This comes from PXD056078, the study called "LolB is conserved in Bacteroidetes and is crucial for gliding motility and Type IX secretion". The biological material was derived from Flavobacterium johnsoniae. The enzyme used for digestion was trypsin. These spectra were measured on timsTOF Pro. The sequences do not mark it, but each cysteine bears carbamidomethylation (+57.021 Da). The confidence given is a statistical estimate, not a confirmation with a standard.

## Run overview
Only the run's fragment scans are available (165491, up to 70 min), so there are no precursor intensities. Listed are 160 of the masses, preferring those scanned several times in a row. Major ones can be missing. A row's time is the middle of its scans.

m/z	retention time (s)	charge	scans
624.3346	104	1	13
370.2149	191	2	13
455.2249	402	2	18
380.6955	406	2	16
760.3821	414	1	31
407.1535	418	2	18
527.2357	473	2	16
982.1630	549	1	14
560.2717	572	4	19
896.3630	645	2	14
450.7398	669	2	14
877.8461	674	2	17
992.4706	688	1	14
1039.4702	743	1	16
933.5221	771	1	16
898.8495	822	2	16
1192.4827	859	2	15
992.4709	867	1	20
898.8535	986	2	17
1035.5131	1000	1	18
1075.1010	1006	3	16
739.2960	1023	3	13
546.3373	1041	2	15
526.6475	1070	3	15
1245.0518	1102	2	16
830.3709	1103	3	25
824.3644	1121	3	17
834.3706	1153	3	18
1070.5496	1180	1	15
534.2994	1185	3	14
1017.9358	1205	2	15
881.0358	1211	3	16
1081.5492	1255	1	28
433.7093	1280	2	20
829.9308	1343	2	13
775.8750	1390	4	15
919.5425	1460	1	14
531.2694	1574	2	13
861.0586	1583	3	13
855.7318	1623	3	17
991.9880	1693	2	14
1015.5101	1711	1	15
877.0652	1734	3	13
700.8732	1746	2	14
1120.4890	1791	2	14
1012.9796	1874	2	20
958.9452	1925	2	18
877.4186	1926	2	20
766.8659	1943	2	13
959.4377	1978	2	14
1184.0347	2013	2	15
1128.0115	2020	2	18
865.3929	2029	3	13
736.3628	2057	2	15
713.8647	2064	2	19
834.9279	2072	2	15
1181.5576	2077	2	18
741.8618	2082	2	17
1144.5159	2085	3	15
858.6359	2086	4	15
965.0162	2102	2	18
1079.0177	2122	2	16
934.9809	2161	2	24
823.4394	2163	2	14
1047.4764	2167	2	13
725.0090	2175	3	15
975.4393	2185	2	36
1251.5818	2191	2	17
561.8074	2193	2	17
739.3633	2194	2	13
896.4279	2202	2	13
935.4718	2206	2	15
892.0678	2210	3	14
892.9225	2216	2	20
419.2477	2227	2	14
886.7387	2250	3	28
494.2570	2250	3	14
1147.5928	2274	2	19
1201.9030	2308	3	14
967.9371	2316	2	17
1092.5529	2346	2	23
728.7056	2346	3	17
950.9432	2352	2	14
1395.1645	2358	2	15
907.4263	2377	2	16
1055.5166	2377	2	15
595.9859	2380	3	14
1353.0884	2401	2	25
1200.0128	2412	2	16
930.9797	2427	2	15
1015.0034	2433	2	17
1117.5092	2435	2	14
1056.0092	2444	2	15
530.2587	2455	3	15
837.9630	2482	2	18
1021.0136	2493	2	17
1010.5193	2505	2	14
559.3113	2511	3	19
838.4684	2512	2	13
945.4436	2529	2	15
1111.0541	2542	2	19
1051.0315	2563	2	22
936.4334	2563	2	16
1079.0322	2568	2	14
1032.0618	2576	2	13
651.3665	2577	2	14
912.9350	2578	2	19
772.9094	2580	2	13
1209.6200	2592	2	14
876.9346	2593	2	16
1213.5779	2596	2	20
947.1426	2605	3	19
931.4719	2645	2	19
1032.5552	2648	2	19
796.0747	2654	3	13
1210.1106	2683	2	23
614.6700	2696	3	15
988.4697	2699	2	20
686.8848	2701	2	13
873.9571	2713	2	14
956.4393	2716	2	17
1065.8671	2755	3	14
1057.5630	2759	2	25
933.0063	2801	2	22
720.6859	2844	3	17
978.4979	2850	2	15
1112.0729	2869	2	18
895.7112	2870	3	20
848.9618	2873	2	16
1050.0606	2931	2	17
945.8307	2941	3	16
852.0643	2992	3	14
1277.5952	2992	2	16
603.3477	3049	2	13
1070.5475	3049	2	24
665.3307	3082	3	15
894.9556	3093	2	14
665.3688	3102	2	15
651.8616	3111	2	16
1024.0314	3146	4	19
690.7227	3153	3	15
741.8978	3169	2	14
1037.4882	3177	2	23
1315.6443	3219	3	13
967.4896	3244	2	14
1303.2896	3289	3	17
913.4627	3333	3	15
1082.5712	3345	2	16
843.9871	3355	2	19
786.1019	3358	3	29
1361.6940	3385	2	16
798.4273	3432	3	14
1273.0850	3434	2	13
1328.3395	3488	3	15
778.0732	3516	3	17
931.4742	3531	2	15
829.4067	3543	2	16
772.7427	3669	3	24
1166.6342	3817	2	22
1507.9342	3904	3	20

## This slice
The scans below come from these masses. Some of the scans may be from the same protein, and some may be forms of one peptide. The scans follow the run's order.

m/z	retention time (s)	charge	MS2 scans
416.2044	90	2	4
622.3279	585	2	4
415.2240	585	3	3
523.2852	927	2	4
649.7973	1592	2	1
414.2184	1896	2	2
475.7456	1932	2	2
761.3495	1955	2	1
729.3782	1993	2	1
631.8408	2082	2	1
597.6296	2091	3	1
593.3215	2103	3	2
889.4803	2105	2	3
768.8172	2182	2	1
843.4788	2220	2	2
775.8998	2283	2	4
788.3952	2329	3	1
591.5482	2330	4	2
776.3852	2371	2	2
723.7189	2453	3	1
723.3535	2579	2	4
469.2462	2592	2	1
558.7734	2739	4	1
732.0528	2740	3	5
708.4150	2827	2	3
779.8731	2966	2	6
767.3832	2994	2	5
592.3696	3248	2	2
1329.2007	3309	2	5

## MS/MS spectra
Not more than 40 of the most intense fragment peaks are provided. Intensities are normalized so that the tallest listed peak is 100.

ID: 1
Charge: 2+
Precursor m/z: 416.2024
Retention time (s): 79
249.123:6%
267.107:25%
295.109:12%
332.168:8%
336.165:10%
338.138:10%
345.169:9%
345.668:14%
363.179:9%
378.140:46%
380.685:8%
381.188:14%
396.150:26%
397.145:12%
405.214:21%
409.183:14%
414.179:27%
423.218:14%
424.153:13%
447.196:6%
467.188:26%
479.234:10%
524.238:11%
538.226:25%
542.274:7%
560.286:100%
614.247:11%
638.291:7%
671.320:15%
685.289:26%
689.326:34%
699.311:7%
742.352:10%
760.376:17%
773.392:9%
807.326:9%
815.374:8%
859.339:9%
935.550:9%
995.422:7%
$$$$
Call: AAEHEFK
Match confidence: 99%
Marked peaks: 423.218 (y3), 560.286 (y4), 689.326 (y5), 345.169 (y5++), 760.376 (y6), 380.685 (y6++), 409.183 (b4), 538.226 (b5), 685.289 (b6), 405.214 (y3-H2O), 542.274 (y4-H2O), 671.320 (y5-H2O), 336.165 (y5-H2O++), 742.352 (y6-H2O), 381.188 (a4), 267.107 (internal EH), 378.140 (internal EHE-H2O), 396.150 (internal EHE), 414.179 (internal HEF), 467.188 (internal AEHE)

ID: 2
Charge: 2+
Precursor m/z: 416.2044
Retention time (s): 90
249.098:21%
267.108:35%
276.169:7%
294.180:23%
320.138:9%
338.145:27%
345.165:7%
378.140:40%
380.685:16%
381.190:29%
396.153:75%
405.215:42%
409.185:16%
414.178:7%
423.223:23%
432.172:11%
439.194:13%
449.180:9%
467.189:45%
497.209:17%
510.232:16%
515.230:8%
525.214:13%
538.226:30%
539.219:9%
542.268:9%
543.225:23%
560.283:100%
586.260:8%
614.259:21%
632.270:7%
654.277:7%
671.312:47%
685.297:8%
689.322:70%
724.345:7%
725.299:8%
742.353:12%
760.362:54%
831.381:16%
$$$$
The same precursor as scan 1 and at about the same time. Recurring here: scan 1's b5, b6, y3, y4, y5, y5++, y6 and y6++.
Call: AAEHEFK
Match confidence: 99%
Marked peaks: 294.180 (y2), 423.223 (y3), 560.283 (y4), 689.322 (y5), 345.165 (y5++), 760.362 (y6), 380.685 (y6++), 409.185 (b4), 538.226 (b5), 685.297 (b6), 276.169 (y2-H2O), 405.215 (y3-H2O), 542.268 (y4-H2O), 671.312 (y5-H2O), 742.353 (y6-H2O), 381.190 (a4), 510.232 (a5), 249.098 (internal EH-H2O), 267.108 (internal EH), 320.138 (internal AEH-H2O), 338.145 (internal AEH), 378.140 (internal EHE-H2O), 396.153 (internal EHE), 414.178 (internal HEF), 467.189 (internal AEHE)

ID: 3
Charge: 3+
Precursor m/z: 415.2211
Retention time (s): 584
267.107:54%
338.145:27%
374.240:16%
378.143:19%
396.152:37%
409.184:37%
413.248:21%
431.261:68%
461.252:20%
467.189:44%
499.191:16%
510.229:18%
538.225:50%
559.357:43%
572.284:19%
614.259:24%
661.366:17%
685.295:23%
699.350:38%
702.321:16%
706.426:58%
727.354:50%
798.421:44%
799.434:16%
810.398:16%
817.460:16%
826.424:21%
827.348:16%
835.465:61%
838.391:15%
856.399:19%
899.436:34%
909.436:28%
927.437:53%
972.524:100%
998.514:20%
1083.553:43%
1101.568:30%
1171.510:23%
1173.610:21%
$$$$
Against scan 2, the neutral mass is about 412.25 Da heavier. Shared peaks include scan 2's b4, b5 and b6. Moved by the same mass: that scan's y2 to 706.426 (y7 here), y3 to 835.465 (y8 here), y4 to 972.524 (y9 here), y5 to 1101.568 (y10 here).
Call: AAEHEFKGGAVK
Match confidence: 99%
Marked peaks: 374.240 (y4), 431.261 (y5), 559.357 (y6), 706.426 (y7), 835.465 (y8), 972.524 (y9), 1101.568 (y10), 409.184 (b4), 538.225 (b5), 685.295 (b6), 927.437 (b9), 817.460 (y8-H2O), 1083.553 (y10-H2O), 510.229 (a5), 899.436 (a9), 267.107 (internal EH), 338.145 (internal AEH), 378.143 (internal EHE-H2O), 396.152 (internal EHE), 467.189 (internal AEHE)

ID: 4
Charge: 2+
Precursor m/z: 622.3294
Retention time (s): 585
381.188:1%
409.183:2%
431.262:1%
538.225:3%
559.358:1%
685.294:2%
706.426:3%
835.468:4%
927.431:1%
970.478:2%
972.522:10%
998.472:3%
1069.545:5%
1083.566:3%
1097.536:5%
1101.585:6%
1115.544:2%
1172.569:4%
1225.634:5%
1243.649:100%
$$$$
The same neutral mass as scan 3, at another charge and at about the same time. Recurring here: scan 3's b5, b6, b9, y5, y6, y7, y8 and y9.
Call: AAEHEFKGGAVK
Match confidence: 99%
Marked peaks: 431.262 (y5), 559.358 (y6), 706.426 (y7), 835.468 (y8), 972.522 (y9), 409.183 (b4), 538.225 (b5), 685.294 (b6), 927.431 (b9), 998.472 (b10), 1097.536 (b11), 1083.566 (y10-H2O), 381.188 (a4), 970.478 (a10), 1069.545 (a11), 1243.649 (p)

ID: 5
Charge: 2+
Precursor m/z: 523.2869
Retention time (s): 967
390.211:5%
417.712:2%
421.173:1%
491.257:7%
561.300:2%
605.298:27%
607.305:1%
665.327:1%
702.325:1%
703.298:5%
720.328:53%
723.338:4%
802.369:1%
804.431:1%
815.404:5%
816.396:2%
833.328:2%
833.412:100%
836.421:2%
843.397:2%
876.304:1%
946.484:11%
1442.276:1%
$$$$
Call: VIIDNTSQR
Match confidence: 99%
Marked peaks: 390.211 (y3), 491.257 (y4), 605.298 (y5), 720.328 (y6), 833.412 (y7), 946.484 (y8), 702.325 (y6-H2O), 703.298 (y6-NH3), 815.404 (y7-H2O), 816.396 (y7-NH3)

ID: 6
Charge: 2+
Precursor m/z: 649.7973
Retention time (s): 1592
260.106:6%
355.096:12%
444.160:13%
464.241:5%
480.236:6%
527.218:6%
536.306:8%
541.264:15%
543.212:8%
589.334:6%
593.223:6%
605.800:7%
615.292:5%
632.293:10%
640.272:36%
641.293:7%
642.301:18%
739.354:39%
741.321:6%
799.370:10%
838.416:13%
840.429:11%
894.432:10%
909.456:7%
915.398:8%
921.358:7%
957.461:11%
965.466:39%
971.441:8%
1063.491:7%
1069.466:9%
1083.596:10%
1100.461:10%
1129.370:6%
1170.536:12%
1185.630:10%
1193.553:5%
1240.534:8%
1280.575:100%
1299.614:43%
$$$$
Call: QTCAVVCEFGK
Match confidence: 99%
Marked peaks: 480.236 (y4), 640.272 (y5), 739.354 (y6), 838.416 (y7), 909.456 (y8), 1069.466 (y9), 1170.536 (y10), 444.160 (b4-NH3), 642.301 (b6-NH3), 641.293 (p-NH3++)

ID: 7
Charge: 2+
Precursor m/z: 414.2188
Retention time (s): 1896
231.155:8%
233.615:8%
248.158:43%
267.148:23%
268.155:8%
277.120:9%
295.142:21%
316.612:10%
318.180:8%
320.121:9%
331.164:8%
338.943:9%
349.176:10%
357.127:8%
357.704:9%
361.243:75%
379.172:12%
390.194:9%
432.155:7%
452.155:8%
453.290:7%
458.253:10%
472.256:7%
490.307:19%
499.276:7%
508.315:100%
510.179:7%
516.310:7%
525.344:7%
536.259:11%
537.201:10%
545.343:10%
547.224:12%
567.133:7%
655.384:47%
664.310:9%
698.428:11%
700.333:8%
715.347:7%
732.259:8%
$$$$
Call: GDFFITK
Match confidence: 95%
Marked peaks: 248.158 (y2), 361.243 (y3), 508.315 (y4), 655.384 (y5), 320.121 (b3), 490.307 (y4-H2O), 267.148 (internal FF-CO), 295.142 (internal FF)

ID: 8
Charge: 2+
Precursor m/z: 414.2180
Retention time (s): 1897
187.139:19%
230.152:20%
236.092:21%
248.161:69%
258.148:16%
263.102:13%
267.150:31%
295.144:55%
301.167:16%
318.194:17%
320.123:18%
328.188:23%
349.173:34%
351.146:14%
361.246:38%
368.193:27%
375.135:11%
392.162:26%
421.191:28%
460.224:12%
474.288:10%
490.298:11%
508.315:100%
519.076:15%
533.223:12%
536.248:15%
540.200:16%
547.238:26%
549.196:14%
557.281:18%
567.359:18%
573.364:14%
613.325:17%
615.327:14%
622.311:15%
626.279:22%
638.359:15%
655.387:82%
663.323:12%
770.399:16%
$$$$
The same precursor as scan 7 and at about the same time. Recurring here: that scan's b3, y2, y3, y4 and y5.
Call: GDFFITK
Match confidence: 99%
Marked peaks: 248.161 (y2), 361.246 (y3), 508.315 (y4), 655.387 (y5), 328.188 (y5++), 770.399 (y6), 320.123 (b3), 230.152 (y2-H2O), 490.298 (y4-H2O), 638.359 (y5-NH3), 663.323 (b6-H2O), 263.102 (internal DF), 267.150 (internal FF-CO), 295.144 (internal FF)

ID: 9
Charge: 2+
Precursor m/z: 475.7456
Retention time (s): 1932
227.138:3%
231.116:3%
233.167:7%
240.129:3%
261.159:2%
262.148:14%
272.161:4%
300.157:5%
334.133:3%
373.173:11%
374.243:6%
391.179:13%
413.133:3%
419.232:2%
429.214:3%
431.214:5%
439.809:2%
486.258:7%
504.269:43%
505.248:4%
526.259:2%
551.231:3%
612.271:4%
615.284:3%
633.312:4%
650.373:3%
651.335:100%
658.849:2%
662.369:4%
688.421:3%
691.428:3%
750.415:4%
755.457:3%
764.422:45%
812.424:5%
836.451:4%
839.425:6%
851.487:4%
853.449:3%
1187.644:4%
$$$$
Call: DALFIEDK
Match confidence: 99%
Marked peaks: 504.269 (y4), 651.335 (y5), 764.422 (y6), 300.157 (b3), 373.173 (y3-H2O), 486.258 (y4-H2O), 429.214 (b4-H2O), 272.161 (a3), 233.167 (internal LF-CO), 261.159 (internal LF), 374.243 (internal LFI)

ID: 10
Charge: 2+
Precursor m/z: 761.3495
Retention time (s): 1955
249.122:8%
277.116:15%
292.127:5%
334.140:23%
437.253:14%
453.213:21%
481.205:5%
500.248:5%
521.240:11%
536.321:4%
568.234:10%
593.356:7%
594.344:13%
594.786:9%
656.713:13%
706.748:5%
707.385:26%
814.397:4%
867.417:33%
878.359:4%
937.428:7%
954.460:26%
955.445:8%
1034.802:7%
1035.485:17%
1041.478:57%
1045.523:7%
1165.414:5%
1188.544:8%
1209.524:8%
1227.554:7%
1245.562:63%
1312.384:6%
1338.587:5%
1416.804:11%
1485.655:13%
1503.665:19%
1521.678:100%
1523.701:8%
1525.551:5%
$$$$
Call: FEGFSSCNGVYVR
Match confidence: 99%
Marked peaks: 437.253 (y3), 536.321 (y4), 707.385 (y6), 867.417 (y7), 954.460 (y8), 1041.478 (y9), 521.240 (y9++), 1188.544 (y10), 594.786 (y10++), 1245.562 (y11), 277.116 (b2), 334.140 (b3), 481.205 (b4), 568.234 (b5), 937.428 (y8-NH3), 1227.554 (y11-H2O), 249.122 (a2), 453.213 (a4), 1521.678 (p), 292.127 (internal GFS)

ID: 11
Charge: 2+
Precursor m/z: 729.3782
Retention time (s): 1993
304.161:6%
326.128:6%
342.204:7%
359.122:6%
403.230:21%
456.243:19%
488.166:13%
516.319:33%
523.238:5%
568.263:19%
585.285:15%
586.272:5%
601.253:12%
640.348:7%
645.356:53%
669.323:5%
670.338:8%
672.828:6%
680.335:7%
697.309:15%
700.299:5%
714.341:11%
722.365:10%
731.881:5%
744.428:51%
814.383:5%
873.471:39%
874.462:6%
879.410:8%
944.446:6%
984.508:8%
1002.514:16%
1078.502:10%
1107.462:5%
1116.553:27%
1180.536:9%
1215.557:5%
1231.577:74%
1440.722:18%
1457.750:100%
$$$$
Call: LIDNEEVEIVER
Match confidence: 99%
Marked peaks: 304.161 (y2), 403.230 (y3), 516.319 (y4), 645.356 (y5), 744.428 (y6), 873.471 (y7), 1002.514 (y8), 1116.553 (y9), 1231.577 (y10), 672.828 (y11++), 342.204 (b3), 456.243 (b4), 585.285 (b5), 714.341 (b6), 984.508 (y8-H2O), 568.263 (b5-NH3), 697.309 (b6-NH3), 1457.750 (p), 359.122 (internal DNE), 488.166 (internal DNEE)

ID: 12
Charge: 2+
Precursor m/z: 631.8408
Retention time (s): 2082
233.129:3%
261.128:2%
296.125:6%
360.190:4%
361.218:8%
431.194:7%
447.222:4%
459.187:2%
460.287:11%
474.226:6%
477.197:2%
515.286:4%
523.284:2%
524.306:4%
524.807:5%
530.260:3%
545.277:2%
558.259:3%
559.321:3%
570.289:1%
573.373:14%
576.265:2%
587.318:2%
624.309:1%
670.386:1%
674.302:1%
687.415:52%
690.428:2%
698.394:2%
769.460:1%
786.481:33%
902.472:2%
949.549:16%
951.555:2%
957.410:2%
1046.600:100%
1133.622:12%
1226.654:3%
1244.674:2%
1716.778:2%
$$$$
Call: ESPYVNLVVSR
Match confidence: 99%
Marked peaks: 361.218 (y3), 460.287 (y4), 573.373 (y5), 687.415 (y6), 786.481 (y7), 949.549 (y8), 1046.600 (y9), 1133.622 (y10), 477.197 (b4), 576.265 (b5), 902.472 (b8), 670.386 (y6-NH3), 769.460 (y7-NH3), 515.286 (y9-NH3++), 296.125 (b3-H2O), 459.187 (b4-H2O), 558.259 (b5-H2O), 360.190 (internal PYV), 447.222 (internal SPYV), 587.318 (internal PYVNL)

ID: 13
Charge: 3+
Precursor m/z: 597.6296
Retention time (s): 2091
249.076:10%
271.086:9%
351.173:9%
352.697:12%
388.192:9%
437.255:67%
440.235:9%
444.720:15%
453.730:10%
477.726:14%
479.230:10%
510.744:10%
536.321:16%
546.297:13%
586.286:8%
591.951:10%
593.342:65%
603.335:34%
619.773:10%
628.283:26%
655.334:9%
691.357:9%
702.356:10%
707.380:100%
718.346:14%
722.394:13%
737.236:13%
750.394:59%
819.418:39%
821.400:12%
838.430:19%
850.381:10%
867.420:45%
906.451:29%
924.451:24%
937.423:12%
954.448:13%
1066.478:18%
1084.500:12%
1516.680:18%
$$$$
Relative to scan 10, this peptide measures about 269.18 Da heavier. Recurring here: that scan's y3, y4, y6, y7 and y8. Moved by the same mass: scan 10's b2 to 546.297 (b4 here), b3 to 603.335 (b5 here), b4 to 750.394 (b6 here).
Call: LRFEGFSSCNGVYVR
Match confidence: 99%
Marked peaks: 437.255 (y3), 536.321 (y4), 593.342 (y5), 707.380 (y6), 867.420 (y7), 954.448 (y8), 477.726 (y8++), 546.297 (b4), 603.335 (b5), 750.394 (b6), 924.451 (b8), 1084.500 (b9), 628.283 (b11++), 850.381 (y7-NH3), 937.423 (y8-NH3), 819.418 (b7-H2O), 906.451 (b8-H2O), 453.730 (b8-H2O++), 1066.478 (b9-H2O), 619.773 (b11-NH3++), 591.951 (p-NH3+++)

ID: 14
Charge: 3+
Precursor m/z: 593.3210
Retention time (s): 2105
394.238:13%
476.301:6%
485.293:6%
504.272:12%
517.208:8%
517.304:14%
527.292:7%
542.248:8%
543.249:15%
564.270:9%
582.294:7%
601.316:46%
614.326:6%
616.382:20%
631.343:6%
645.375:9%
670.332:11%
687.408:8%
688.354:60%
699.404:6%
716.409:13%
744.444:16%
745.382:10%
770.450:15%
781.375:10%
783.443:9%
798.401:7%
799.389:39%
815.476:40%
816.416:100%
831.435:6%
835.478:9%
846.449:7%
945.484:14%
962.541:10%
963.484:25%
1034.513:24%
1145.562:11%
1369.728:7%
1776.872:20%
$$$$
Call: VKQFLQAFQSPEVEK
Match confidence: 99%
Marked peaks: 504.272 (y4), 601.316 (y5), 688.354 (y6), 816.416 (y7), 963.484 (y8), 1034.513 (y9), 616.382 (b5), 744.444 (b6), 815.476 (b7), 962.541 (b8), 670.332 (y6-H2O), 798.401 (y7-H2O), 799.389 (y7-NH3), 945.484 (y8-H2O), 1145.562 (y10-NH3), 831.435 (y14-NH3++), 485.293 (b4-H2O)

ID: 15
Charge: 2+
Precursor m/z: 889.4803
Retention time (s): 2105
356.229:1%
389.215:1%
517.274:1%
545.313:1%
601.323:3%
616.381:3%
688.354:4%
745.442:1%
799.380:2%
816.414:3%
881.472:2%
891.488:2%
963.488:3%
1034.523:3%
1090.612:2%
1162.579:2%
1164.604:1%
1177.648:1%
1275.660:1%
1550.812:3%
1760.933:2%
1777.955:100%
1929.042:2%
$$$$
Same neutral mass as scan 14, in a different charge state and at about the same time. The peaks in common include scan 14's b5, y5, y6, y7, y8 and y9.
Call: VKQFLQAFQSPEVEK
Match confidence: 99%
Marked peaks: 601.323 (y5), 688.354 (y6), 816.414 (y7), 963.488 (y8), 1034.523 (y9), 1162.579 (y10), 1275.660 (y11), 1550.812 (y13), 356.229 (b3), 616.381 (b5), 1090.612 (b9), 1177.648 (b10), 799.380 (y7-NH3), 1777.955 (p)

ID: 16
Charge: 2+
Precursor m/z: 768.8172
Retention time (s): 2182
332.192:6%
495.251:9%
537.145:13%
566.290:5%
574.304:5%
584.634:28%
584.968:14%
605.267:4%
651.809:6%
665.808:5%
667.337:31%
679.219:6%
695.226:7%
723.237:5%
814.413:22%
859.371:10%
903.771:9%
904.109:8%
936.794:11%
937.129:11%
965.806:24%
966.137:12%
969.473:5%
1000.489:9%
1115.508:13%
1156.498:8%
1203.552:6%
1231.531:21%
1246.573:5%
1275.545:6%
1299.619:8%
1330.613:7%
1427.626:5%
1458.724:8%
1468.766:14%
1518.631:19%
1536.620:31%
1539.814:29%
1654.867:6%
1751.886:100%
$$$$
Call: CTCDWFTAYQGK
Match confidence: 99%
Marked peaks: 332.192 (y3), 495.251 (y4), 566.290 (y5), 667.337 (y6), 814.413 (y7), 1000.489 (y8), 1115.508 (y9), 1275.545 (y10), 537.145 (b4), 1536.620 (p)

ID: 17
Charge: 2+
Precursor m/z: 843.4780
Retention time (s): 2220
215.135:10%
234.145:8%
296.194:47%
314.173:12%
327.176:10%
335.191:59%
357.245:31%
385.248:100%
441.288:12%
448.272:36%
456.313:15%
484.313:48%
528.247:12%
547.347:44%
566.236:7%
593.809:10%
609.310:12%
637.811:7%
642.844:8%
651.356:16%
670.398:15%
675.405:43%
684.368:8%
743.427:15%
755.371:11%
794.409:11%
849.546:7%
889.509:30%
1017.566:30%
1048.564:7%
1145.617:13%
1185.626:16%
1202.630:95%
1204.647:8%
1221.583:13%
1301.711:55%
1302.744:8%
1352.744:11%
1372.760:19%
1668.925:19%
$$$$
Call: VTLAVGQQDVQVITSK
Match confidence: 99%
Marked peaks: 234.145 (y2), 335.191 (y3), 448.272 (y4), 547.347 (y5), 675.405 (y6), 889.509 (y8), 1017.566 (y9), 1145.617 (y10), 1202.630 (y11), 1301.711 (y12), 651.356 (y12++), 1372.760 (y13), 743.427 (y14++), 385.248 (b4), 484.313 (b5), 1185.626 (y11-NH3), 642.844 (y12-NH3++), 296.194 (b3-H2O)

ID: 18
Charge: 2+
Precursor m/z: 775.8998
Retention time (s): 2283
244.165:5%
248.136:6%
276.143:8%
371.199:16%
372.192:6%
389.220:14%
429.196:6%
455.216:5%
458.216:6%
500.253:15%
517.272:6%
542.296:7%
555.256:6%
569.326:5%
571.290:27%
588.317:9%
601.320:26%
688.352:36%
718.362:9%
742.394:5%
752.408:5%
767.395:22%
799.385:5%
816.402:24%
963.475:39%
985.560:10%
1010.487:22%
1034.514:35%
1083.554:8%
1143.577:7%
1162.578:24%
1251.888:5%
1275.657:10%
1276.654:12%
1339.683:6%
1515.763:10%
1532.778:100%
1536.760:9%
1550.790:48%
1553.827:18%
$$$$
Relative to scan 14, the neutral mass is about 227.16 Da lighter. Shared peaks include that scan's y5, y6, y7, y8 and y9. Moved by the same mass: scan 14's b5 to 389.220 (b3 here), b7 to 588.317 (b5 here).
Call: QFLQAFQSPEVEK
Match confidence: 99%
Marked peaks: 601.320 (y5), 688.352 (y6), 816.402 (y7), 963.475 (y8), 1034.514 (y9), 1162.578 (y10), 389.220 (b3), 517.272 (b4), 588.317 (b5), 1275.657 (b11), 799.385 (y7-NH3), 372.192 (b3-NH3), 500.253 (b4-NH3), 571.290 (b5-NH3), 718.362 (b6-NH3), 248.136 (a2), 767.395 (p-NH3++), 1550.790 (p), 455.216 (internal PEVE), 1276.654 (b11 iso1)

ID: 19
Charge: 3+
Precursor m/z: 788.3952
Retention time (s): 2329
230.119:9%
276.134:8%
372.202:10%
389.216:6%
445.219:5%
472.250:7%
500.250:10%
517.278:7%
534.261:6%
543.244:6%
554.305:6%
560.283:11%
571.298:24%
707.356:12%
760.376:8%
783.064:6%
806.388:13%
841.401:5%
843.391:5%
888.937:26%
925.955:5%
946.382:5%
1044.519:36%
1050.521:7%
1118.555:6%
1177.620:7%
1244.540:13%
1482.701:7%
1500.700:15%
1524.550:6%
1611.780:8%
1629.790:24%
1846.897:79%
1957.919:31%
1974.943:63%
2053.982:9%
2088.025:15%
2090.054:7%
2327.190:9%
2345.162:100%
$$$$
Relative to scan 18, the neutral mass is about 812.38 Da heavier. The peaks in common include scan 18's b3 and b4. Shifted by that mass: that scan's y9 to 1846.897 (y16 here), y10 to 1974.943 (y17 here).
Call: QFLQAFQSPEVEKAAEHEFK
Match confidence: 90%
Marked peaks: 560.283 (y4), 760.376 (y6), 707.356 (y12++), 1846.897 (y16), 1974.943 (y17), 2088.025 (y18), 1044.519 (y18++), 276.134 (b2), 389.216 (b3), 517.278 (b4), 1482.701 (y13-H2O), 1611.780 (y14-NH3), 806.388 (y14-NH3++), 1957.919 (y17-NH3), 500.250 (b4-NH3), 571.298 (b5-NH3)

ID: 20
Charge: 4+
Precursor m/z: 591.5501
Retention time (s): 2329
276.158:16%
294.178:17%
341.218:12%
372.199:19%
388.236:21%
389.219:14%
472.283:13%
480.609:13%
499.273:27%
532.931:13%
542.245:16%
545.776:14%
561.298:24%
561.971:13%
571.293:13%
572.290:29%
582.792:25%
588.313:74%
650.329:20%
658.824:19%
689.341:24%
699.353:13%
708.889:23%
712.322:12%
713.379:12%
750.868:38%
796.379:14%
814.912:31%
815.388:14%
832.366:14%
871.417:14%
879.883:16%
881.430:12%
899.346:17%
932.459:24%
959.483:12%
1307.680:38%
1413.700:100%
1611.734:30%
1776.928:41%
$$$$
Compared with scan 18, the neutral mass is about 812.39 Da heavier. Shared peaks include that scan's b3 and b5. Moved by the same mass: that scan's y5 to 1413.700 (y12 here).
Call: QFLQAFQSPEVEKAAEHEFK
Match confidence: 90%
Marked peaks: 294.178 (y2), 959.483 (y8), 658.824 (y11++), 1413.700 (y12), 750.868 (y13++), 814.912 (y14++), 389.219 (b3), 588.313 (b5), 1611.734 (y14-NH3), 372.199 (b3-NH3), 499.273 (b4-H2O), 571.293 (b5-NH3), 932.459 (b8-H2O)

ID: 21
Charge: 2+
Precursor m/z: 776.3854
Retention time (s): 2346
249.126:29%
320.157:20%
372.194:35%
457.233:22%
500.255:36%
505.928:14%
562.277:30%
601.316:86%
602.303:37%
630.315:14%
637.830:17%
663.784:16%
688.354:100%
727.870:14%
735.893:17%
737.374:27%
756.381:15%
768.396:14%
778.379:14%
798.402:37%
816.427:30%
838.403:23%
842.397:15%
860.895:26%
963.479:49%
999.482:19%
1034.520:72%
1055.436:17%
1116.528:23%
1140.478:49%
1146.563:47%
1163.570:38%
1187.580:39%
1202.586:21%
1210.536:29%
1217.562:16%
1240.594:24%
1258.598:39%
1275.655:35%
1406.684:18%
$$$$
Relative to scan 18, the neutral mass is about 0.97 Da heavier. Recurring here: that scan's y5, y6, y8 and y9. Moved by the same mass: scan 18's y10 to 1163.570.
Call: QFLQ(+0.98)AFQSPEVEK
Match confidence: 55%
Other candidates: Q(+0.98)FLQAFQSPEVEK [30%]; something unlisted [15%]
Positional isomers that this scan does not fully resolve.
Marked peaks for the leading candidate: 601.316 (y5), 688.354 (y6), 963.479 (y8), 1034.520 (y9), 1163.570 (y10), 798.402 (y7-H2O), 630.315 (y11-NH3++), 1406.684 (y12-NH3), 372.194 (b3-NH3), 500.255 (b4-H2O), 1258.598 (b11-H2O)

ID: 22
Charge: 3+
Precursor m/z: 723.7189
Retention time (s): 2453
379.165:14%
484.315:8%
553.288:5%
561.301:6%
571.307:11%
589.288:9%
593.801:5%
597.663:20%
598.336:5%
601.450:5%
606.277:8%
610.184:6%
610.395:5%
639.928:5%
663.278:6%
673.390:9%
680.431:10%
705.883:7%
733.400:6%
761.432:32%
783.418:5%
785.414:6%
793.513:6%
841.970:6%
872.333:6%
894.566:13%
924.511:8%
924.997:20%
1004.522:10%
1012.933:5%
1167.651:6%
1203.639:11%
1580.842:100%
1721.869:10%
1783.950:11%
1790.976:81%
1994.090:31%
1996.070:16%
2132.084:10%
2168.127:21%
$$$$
Call: SSFGPIPPSLRDPIVSAGSER
Match confidence: 90%
Marked peaks: 606.277 (y6), 593.801 (y11++), 1580.842 (y15), 1790.976 (y17), 924.511 (y18++), 379.165 (b4), 589.288 (b6), 783.418 (b8), 733.400 (y14-H2O++), 561.301 (b11-H2O++)
Apparently also in the isolation window: KIELPVITGSENESAIDINK/3 at m/z 724.06, with 484.315 (b4), 673.390 (y6), 680.431 (b6), 894.566 (b8)

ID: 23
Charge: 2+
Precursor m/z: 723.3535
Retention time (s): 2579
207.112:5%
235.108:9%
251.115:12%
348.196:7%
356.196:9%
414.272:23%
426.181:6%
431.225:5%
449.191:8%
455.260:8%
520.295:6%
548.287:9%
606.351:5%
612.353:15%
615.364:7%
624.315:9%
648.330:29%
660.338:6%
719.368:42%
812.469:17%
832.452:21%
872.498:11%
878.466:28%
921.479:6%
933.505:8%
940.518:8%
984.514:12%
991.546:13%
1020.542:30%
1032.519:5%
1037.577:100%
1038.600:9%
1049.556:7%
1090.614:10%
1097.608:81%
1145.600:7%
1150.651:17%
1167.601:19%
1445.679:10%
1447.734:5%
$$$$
Call: FMFSTLATADSVR
Match confidence: 99%
Marked peaks: 648.330 (y6), 719.368 (y7), 832.452 (y8), 933.505 (y9), 1167.601 (y11), 426.181 (b3)
Apparently also in the isolation window: INQVLPLEGFSTK/2 at m/z 723.40, with 455.260 (b4), 878.466 (y8), 991.546 (y9), 1090.614 (y10)

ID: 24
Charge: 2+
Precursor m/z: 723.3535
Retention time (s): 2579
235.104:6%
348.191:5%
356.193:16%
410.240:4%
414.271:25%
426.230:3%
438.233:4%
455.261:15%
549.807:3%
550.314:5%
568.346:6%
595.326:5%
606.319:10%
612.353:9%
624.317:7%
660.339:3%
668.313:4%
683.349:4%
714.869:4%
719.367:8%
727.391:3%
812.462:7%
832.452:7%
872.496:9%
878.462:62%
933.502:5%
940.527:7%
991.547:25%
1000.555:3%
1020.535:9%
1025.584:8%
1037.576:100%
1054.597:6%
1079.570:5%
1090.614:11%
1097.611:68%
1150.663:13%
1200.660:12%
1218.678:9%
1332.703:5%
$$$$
The same precursor as scan 23 and at about the same time. The peaks in common include that scan's y7, y8 and y9.
Call: FMFSTLATADSVR
Match confidence: 90%
Marked peaks: 719.367 (y7), 832.452 (y8), 933.502 (y9), 1020.535 (y10)
Apparently also in the isolation window: INQVLPLEGFSTK/2 at m/z 723.40, with 356.193 (b3), 455.261 (b4), 568.346 (b5), 878.462 (y8), 991.547 (y9), 1090.614 (y10), 1218.678 (y11)

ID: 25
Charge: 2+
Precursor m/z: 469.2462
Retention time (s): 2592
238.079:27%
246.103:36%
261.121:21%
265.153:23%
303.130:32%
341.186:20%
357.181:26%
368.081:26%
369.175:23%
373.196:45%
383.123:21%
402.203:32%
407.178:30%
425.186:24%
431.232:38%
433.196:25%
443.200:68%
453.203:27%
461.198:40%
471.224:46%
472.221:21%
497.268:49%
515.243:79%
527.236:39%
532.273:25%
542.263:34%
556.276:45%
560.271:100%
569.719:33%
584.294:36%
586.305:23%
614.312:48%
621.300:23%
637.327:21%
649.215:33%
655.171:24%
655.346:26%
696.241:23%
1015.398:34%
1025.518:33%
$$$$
Call: no peptide assigned

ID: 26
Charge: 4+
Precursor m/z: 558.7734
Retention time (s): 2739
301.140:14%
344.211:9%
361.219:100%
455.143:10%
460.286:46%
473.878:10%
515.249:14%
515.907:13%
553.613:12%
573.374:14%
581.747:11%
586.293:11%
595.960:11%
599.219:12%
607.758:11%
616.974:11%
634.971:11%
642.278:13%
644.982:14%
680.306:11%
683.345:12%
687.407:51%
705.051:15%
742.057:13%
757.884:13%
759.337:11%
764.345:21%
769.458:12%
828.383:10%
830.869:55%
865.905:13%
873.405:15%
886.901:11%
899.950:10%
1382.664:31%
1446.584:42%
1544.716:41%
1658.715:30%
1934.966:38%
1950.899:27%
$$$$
Call: unidentified

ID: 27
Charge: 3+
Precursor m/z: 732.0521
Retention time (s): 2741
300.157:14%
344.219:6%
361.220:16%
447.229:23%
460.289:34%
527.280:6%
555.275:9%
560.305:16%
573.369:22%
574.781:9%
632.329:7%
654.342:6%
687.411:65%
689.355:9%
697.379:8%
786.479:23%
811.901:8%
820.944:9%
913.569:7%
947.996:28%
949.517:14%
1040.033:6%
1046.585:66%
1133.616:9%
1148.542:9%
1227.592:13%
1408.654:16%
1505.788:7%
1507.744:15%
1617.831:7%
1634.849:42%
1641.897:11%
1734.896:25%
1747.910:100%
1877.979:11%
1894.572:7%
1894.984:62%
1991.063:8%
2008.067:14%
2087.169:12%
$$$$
Relative to scan 12, this peptide measures about 931.47 Da heavier. The peaks in common include that scan's y3, y4, y5, y6, y7, y9 and y10. Shifted by that mass: that scan's b4 to 1408.654 (b12 here), b5 to 1507.744 (b13 here).
Call: DALFIEDKESPYVNLVVSR
Match confidence: 99%
Marked peaks: 361.220 (y3), 460.289 (y4), 573.369 (y5), 687.411 (y6), 786.479 (y7), 1046.585 (y9), 1133.616 (y10), 1505.788 (y13), 1634.849 (y14), 1747.910 (y15), 1894.984 (y16), 947.996 (y16++), 632.329 (y16+++), 2008.067 (y17), 300.157 (b3), 447.229 (b4), 560.305 (b5), 689.355 (b6), 1148.542 (b10), 574.781 (b10++), 1408.654 (b12), 1507.744 (b13), 1617.831 (y14-NH3), 1877.979 (y16-NH3), 1991.063 (y17-NH3), 1227.592 (b11-H2O)

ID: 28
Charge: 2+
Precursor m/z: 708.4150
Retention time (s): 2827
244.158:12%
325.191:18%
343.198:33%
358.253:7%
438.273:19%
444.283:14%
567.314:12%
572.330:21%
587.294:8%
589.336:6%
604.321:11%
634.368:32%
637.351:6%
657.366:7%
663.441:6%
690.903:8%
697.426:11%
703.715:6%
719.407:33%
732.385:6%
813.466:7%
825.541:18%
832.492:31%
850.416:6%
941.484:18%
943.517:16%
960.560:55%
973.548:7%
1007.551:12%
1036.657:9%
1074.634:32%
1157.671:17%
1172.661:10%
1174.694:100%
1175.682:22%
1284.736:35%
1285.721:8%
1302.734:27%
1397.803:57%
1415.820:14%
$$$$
Call: IQTIQLFQSLPK
Match confidence: 99%
Marked peaks: 444.283 (y4), 572.330 (y5), 719.407 (y6), 832.492 (y7), 960.560 (y8), 1174.694 (y10), 1302.734 (y11), 343.198 (b3), 697.426 (b6), 1172.661 (b10), 943.517 (y8-NH3), 1157.671 (y10-NH3), 1284.736 (y11-H2O), 1285.721 (y11-NH3), 325.191 (b3-H2O), 438.273 (b4-H2O), 567.314 (b5-NH3), 1415.820 (p)

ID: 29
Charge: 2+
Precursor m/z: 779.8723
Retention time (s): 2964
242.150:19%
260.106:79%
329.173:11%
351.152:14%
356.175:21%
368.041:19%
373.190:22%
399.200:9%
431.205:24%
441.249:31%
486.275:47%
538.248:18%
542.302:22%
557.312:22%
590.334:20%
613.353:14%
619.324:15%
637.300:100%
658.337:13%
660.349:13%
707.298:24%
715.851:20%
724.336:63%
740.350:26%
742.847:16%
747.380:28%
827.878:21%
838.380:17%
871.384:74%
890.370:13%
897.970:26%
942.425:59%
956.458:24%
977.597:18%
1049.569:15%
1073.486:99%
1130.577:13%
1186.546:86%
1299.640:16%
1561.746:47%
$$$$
Call: MQLLMAFSPDSYR
Match confidence: 99%
Marked peaks: 637.300 (y5), 724.336 (y6), 871.384 (y7), 942.425 (y8), 1073.486 (y9), 1186.546 (y10), 1299.640 (y11), 260.106 (b2), 373.190 (b3), 486.275 (b4), 707.298 (y6-NH3), 242.150 (internal QL)

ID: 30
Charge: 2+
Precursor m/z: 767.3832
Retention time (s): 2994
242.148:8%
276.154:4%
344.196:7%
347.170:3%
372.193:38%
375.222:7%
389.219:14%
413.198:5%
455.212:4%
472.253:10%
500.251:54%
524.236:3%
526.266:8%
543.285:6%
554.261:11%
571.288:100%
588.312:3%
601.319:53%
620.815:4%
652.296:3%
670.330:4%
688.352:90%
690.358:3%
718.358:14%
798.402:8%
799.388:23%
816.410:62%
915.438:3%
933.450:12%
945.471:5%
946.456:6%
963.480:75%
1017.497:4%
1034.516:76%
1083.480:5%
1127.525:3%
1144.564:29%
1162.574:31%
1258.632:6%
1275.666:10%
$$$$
Compared with scan 18, the neutral mass is about 17.03 Da lighter. Recurring here: that scan's y5, y6, y7, y8, y9 and y10. Moved by the same mass: that scan's b3 to 372.193, b4 to 500.251, b5 to 571.288.
Call: (-17.03)-QFLQAFQSPEVEK
Match confidence: 99%
Marked peaks: 276.154 (y2), 375.222 (y3), 601.319 (y5), 688.352 (y6), 816.410 (y7), 963.480 (y8), 1034.516 (y9), 1162.574 (y10), 1275.666 (y11), 372.193 (b3), 500.251 (b4), 571.288 (b5), 718.358 (b6), 933.450 (b8), 798.402 (y7-H2O), 799.388 (y7-NH3), 945.471 (y8-H2O), 946.456 (y8-NH3), 1017.497 (y9-NH3), 1144.564 (y10-H2O), 554.261 (b5-NH3), 915.438 (b8-H2O), 344.196 (a3), 472.253 (a4), 690.358 (a6), 242.148 (internal LQ), 347.170 (internal QAF), 389.219 (internal FLQ), 455.212 (internal PEVE)

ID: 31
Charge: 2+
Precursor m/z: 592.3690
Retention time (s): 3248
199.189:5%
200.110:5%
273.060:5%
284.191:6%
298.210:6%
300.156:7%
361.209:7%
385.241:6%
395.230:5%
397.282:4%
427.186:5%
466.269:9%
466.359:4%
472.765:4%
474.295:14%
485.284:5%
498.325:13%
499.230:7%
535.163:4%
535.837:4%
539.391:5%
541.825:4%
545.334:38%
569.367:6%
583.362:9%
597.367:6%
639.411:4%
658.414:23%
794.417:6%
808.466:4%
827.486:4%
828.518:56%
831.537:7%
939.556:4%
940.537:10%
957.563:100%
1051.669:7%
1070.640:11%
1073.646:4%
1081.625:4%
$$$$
Call: LLEGILAIVDK
Match confidence: 99%
Marked peaks: 361.209 (y3), 474.295 (y4), 545.334 (y5), 658.414 (y6), 828.518 (y8), 957.563 (y9), 1070.640 (y10), 535.837 (y10++), 639.411 (b6), 939.556 (y9-H2O), 940.537 (y9-NH3), 395.230 (b4-H2O), 583.362 (p-H2O++), 300.156 (internal LEG), 397.282 (internal LAIV)

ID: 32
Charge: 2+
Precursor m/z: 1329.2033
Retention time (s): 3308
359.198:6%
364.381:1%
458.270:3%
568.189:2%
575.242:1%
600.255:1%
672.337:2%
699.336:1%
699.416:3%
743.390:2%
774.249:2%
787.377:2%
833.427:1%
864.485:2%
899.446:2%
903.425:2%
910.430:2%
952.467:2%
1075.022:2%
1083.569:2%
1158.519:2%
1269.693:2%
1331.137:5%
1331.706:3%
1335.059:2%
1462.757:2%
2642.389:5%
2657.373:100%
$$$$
Call: ALDDANVSIAIINNTFASQAGLVPSR
Match confidence: 90%
Marked peaks: 359.198 (y3), 458.270 (y4), 699.416 (y7), 600.255 (b6), 699.336 (b7), 899.446 (b9), 1083.569 (b11), 952.467 (b10-H2O), 2657.373 (p)

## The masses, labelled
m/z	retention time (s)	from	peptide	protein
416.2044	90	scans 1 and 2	AAEHEFK	Lipoprotein (A0A1M5VLB3)
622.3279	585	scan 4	AAEHEFKGGAVK	Lipoprotein (A0A1M5VLB3)
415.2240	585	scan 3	AAEHEFKGGAVK	Lipoprotein (A0A1M5VLB3)
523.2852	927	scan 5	VIIDNTSQR	Zinc finger, SWIM domain protein (A5FAP2)
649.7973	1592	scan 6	QTCAVVCEFGK	Zinc finger, SWIM domain protein (A5FAP2)
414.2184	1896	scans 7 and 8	GDFFITK	Zinc finger, SWIM domain protein (A5FAP2)
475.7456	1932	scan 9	DALFIEDK	Lipoprotein (A0A1M5VLB3)
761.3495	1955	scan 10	FEGFSSCNGVYVR	Zinc finger, SWIM domain protein (A5FAP2)
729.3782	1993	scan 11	LIDNEEVEIVER	Zinc finger, SWIM domain protein (A5FAP2)
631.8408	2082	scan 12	ESPYVNLVVSR	Lipoprotein (A0A1M5VLB3)
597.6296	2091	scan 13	LRFEGFSSCNGVYVR	Zinc finger, SWIM domain protein (A5FAP2)
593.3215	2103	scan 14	VKQFLQAFQSPEVEK	Lipoprotein (A0A1M5VLB3)
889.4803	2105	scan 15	VKQFLQAFQSPEVEK	Lipoprotein (A0A1M5VLB3)
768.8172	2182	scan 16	CTCDWFTAYQGK	Zinc finger, SWIM domain protein (A5FAP2)
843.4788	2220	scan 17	VTLAVGQQDVQVITSK	Zinc finger, SWIM domain protein (A5FAP2)
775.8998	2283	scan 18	QFLQAFQSPEVEK	Lipoprotein (A0A1M5VLB3)
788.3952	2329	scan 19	QFLQAFQSPEVEKAAEHEFK	Lipoprotein (A0A1M5VLB3)
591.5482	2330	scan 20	QFLQAFQSPEVEKAAEHEFK	Lipoprotein (A0A1M5VLB3)
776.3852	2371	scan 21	QFLQ(+0.98)AFQSPEVEK (site uncertain)	Lipoprotein (A0A1M5VLB3)
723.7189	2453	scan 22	SSFGPIPPSLRDPIVSAGSER	Zinc finger, SWIM domain protein (A5FAP2)
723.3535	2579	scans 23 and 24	FMFSTLATADSVR	Zinc finger, SWIM domain protein (A5FAP2)
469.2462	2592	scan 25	unassigned	-
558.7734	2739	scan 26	unassigned	-
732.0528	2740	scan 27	DALFIEDKESPYVNLVVSR	Lipoprotein (A0A1M5VLB3)
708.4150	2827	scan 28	IQTIQLFQSLPK	Zinc finger, SWIM domain protein (A5FAP2)
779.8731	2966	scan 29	MQLLMAFSPDSYR	Zinc finger, SWIM domain protein (A5FAP2)
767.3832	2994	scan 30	(-17.03)-QFLQAFQSPEVEK	Lipoprotein (A0A1M5VLB3)
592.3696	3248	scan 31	LLEGILAIVDK	Zinc finger, SWIM domain protein (A5FAP2)
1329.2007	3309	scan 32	ALDDANVSIAIINNTFASQAGLVPSR	Lipoprotein (A0A1M5VLB3)

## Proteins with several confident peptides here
- Scans 1, 2, 3, 4, 9, 12, 14, 15, 18, 19, 20, 21, 27, 30 and 32: 9 peptides of Lipoprotein (SAMN05444388_11834, A0A1M5VLB3). These scans cover residues 189-233 and 242-268 of its 270 residues.
- Scans 5, 6, 7, 8, 10, 11, 13, 16, 17, 22, 23, 24, 28, 29 and 31: 13 peptides of Zinc finger, SWIM domain protein (Fjoh_4732, A5FAP2). These scans cover residues 64-99, 138-153, 190-201, 206-212, 217-229, 238-248, 258-281, 378-389 and 407-427 of its 442 residues.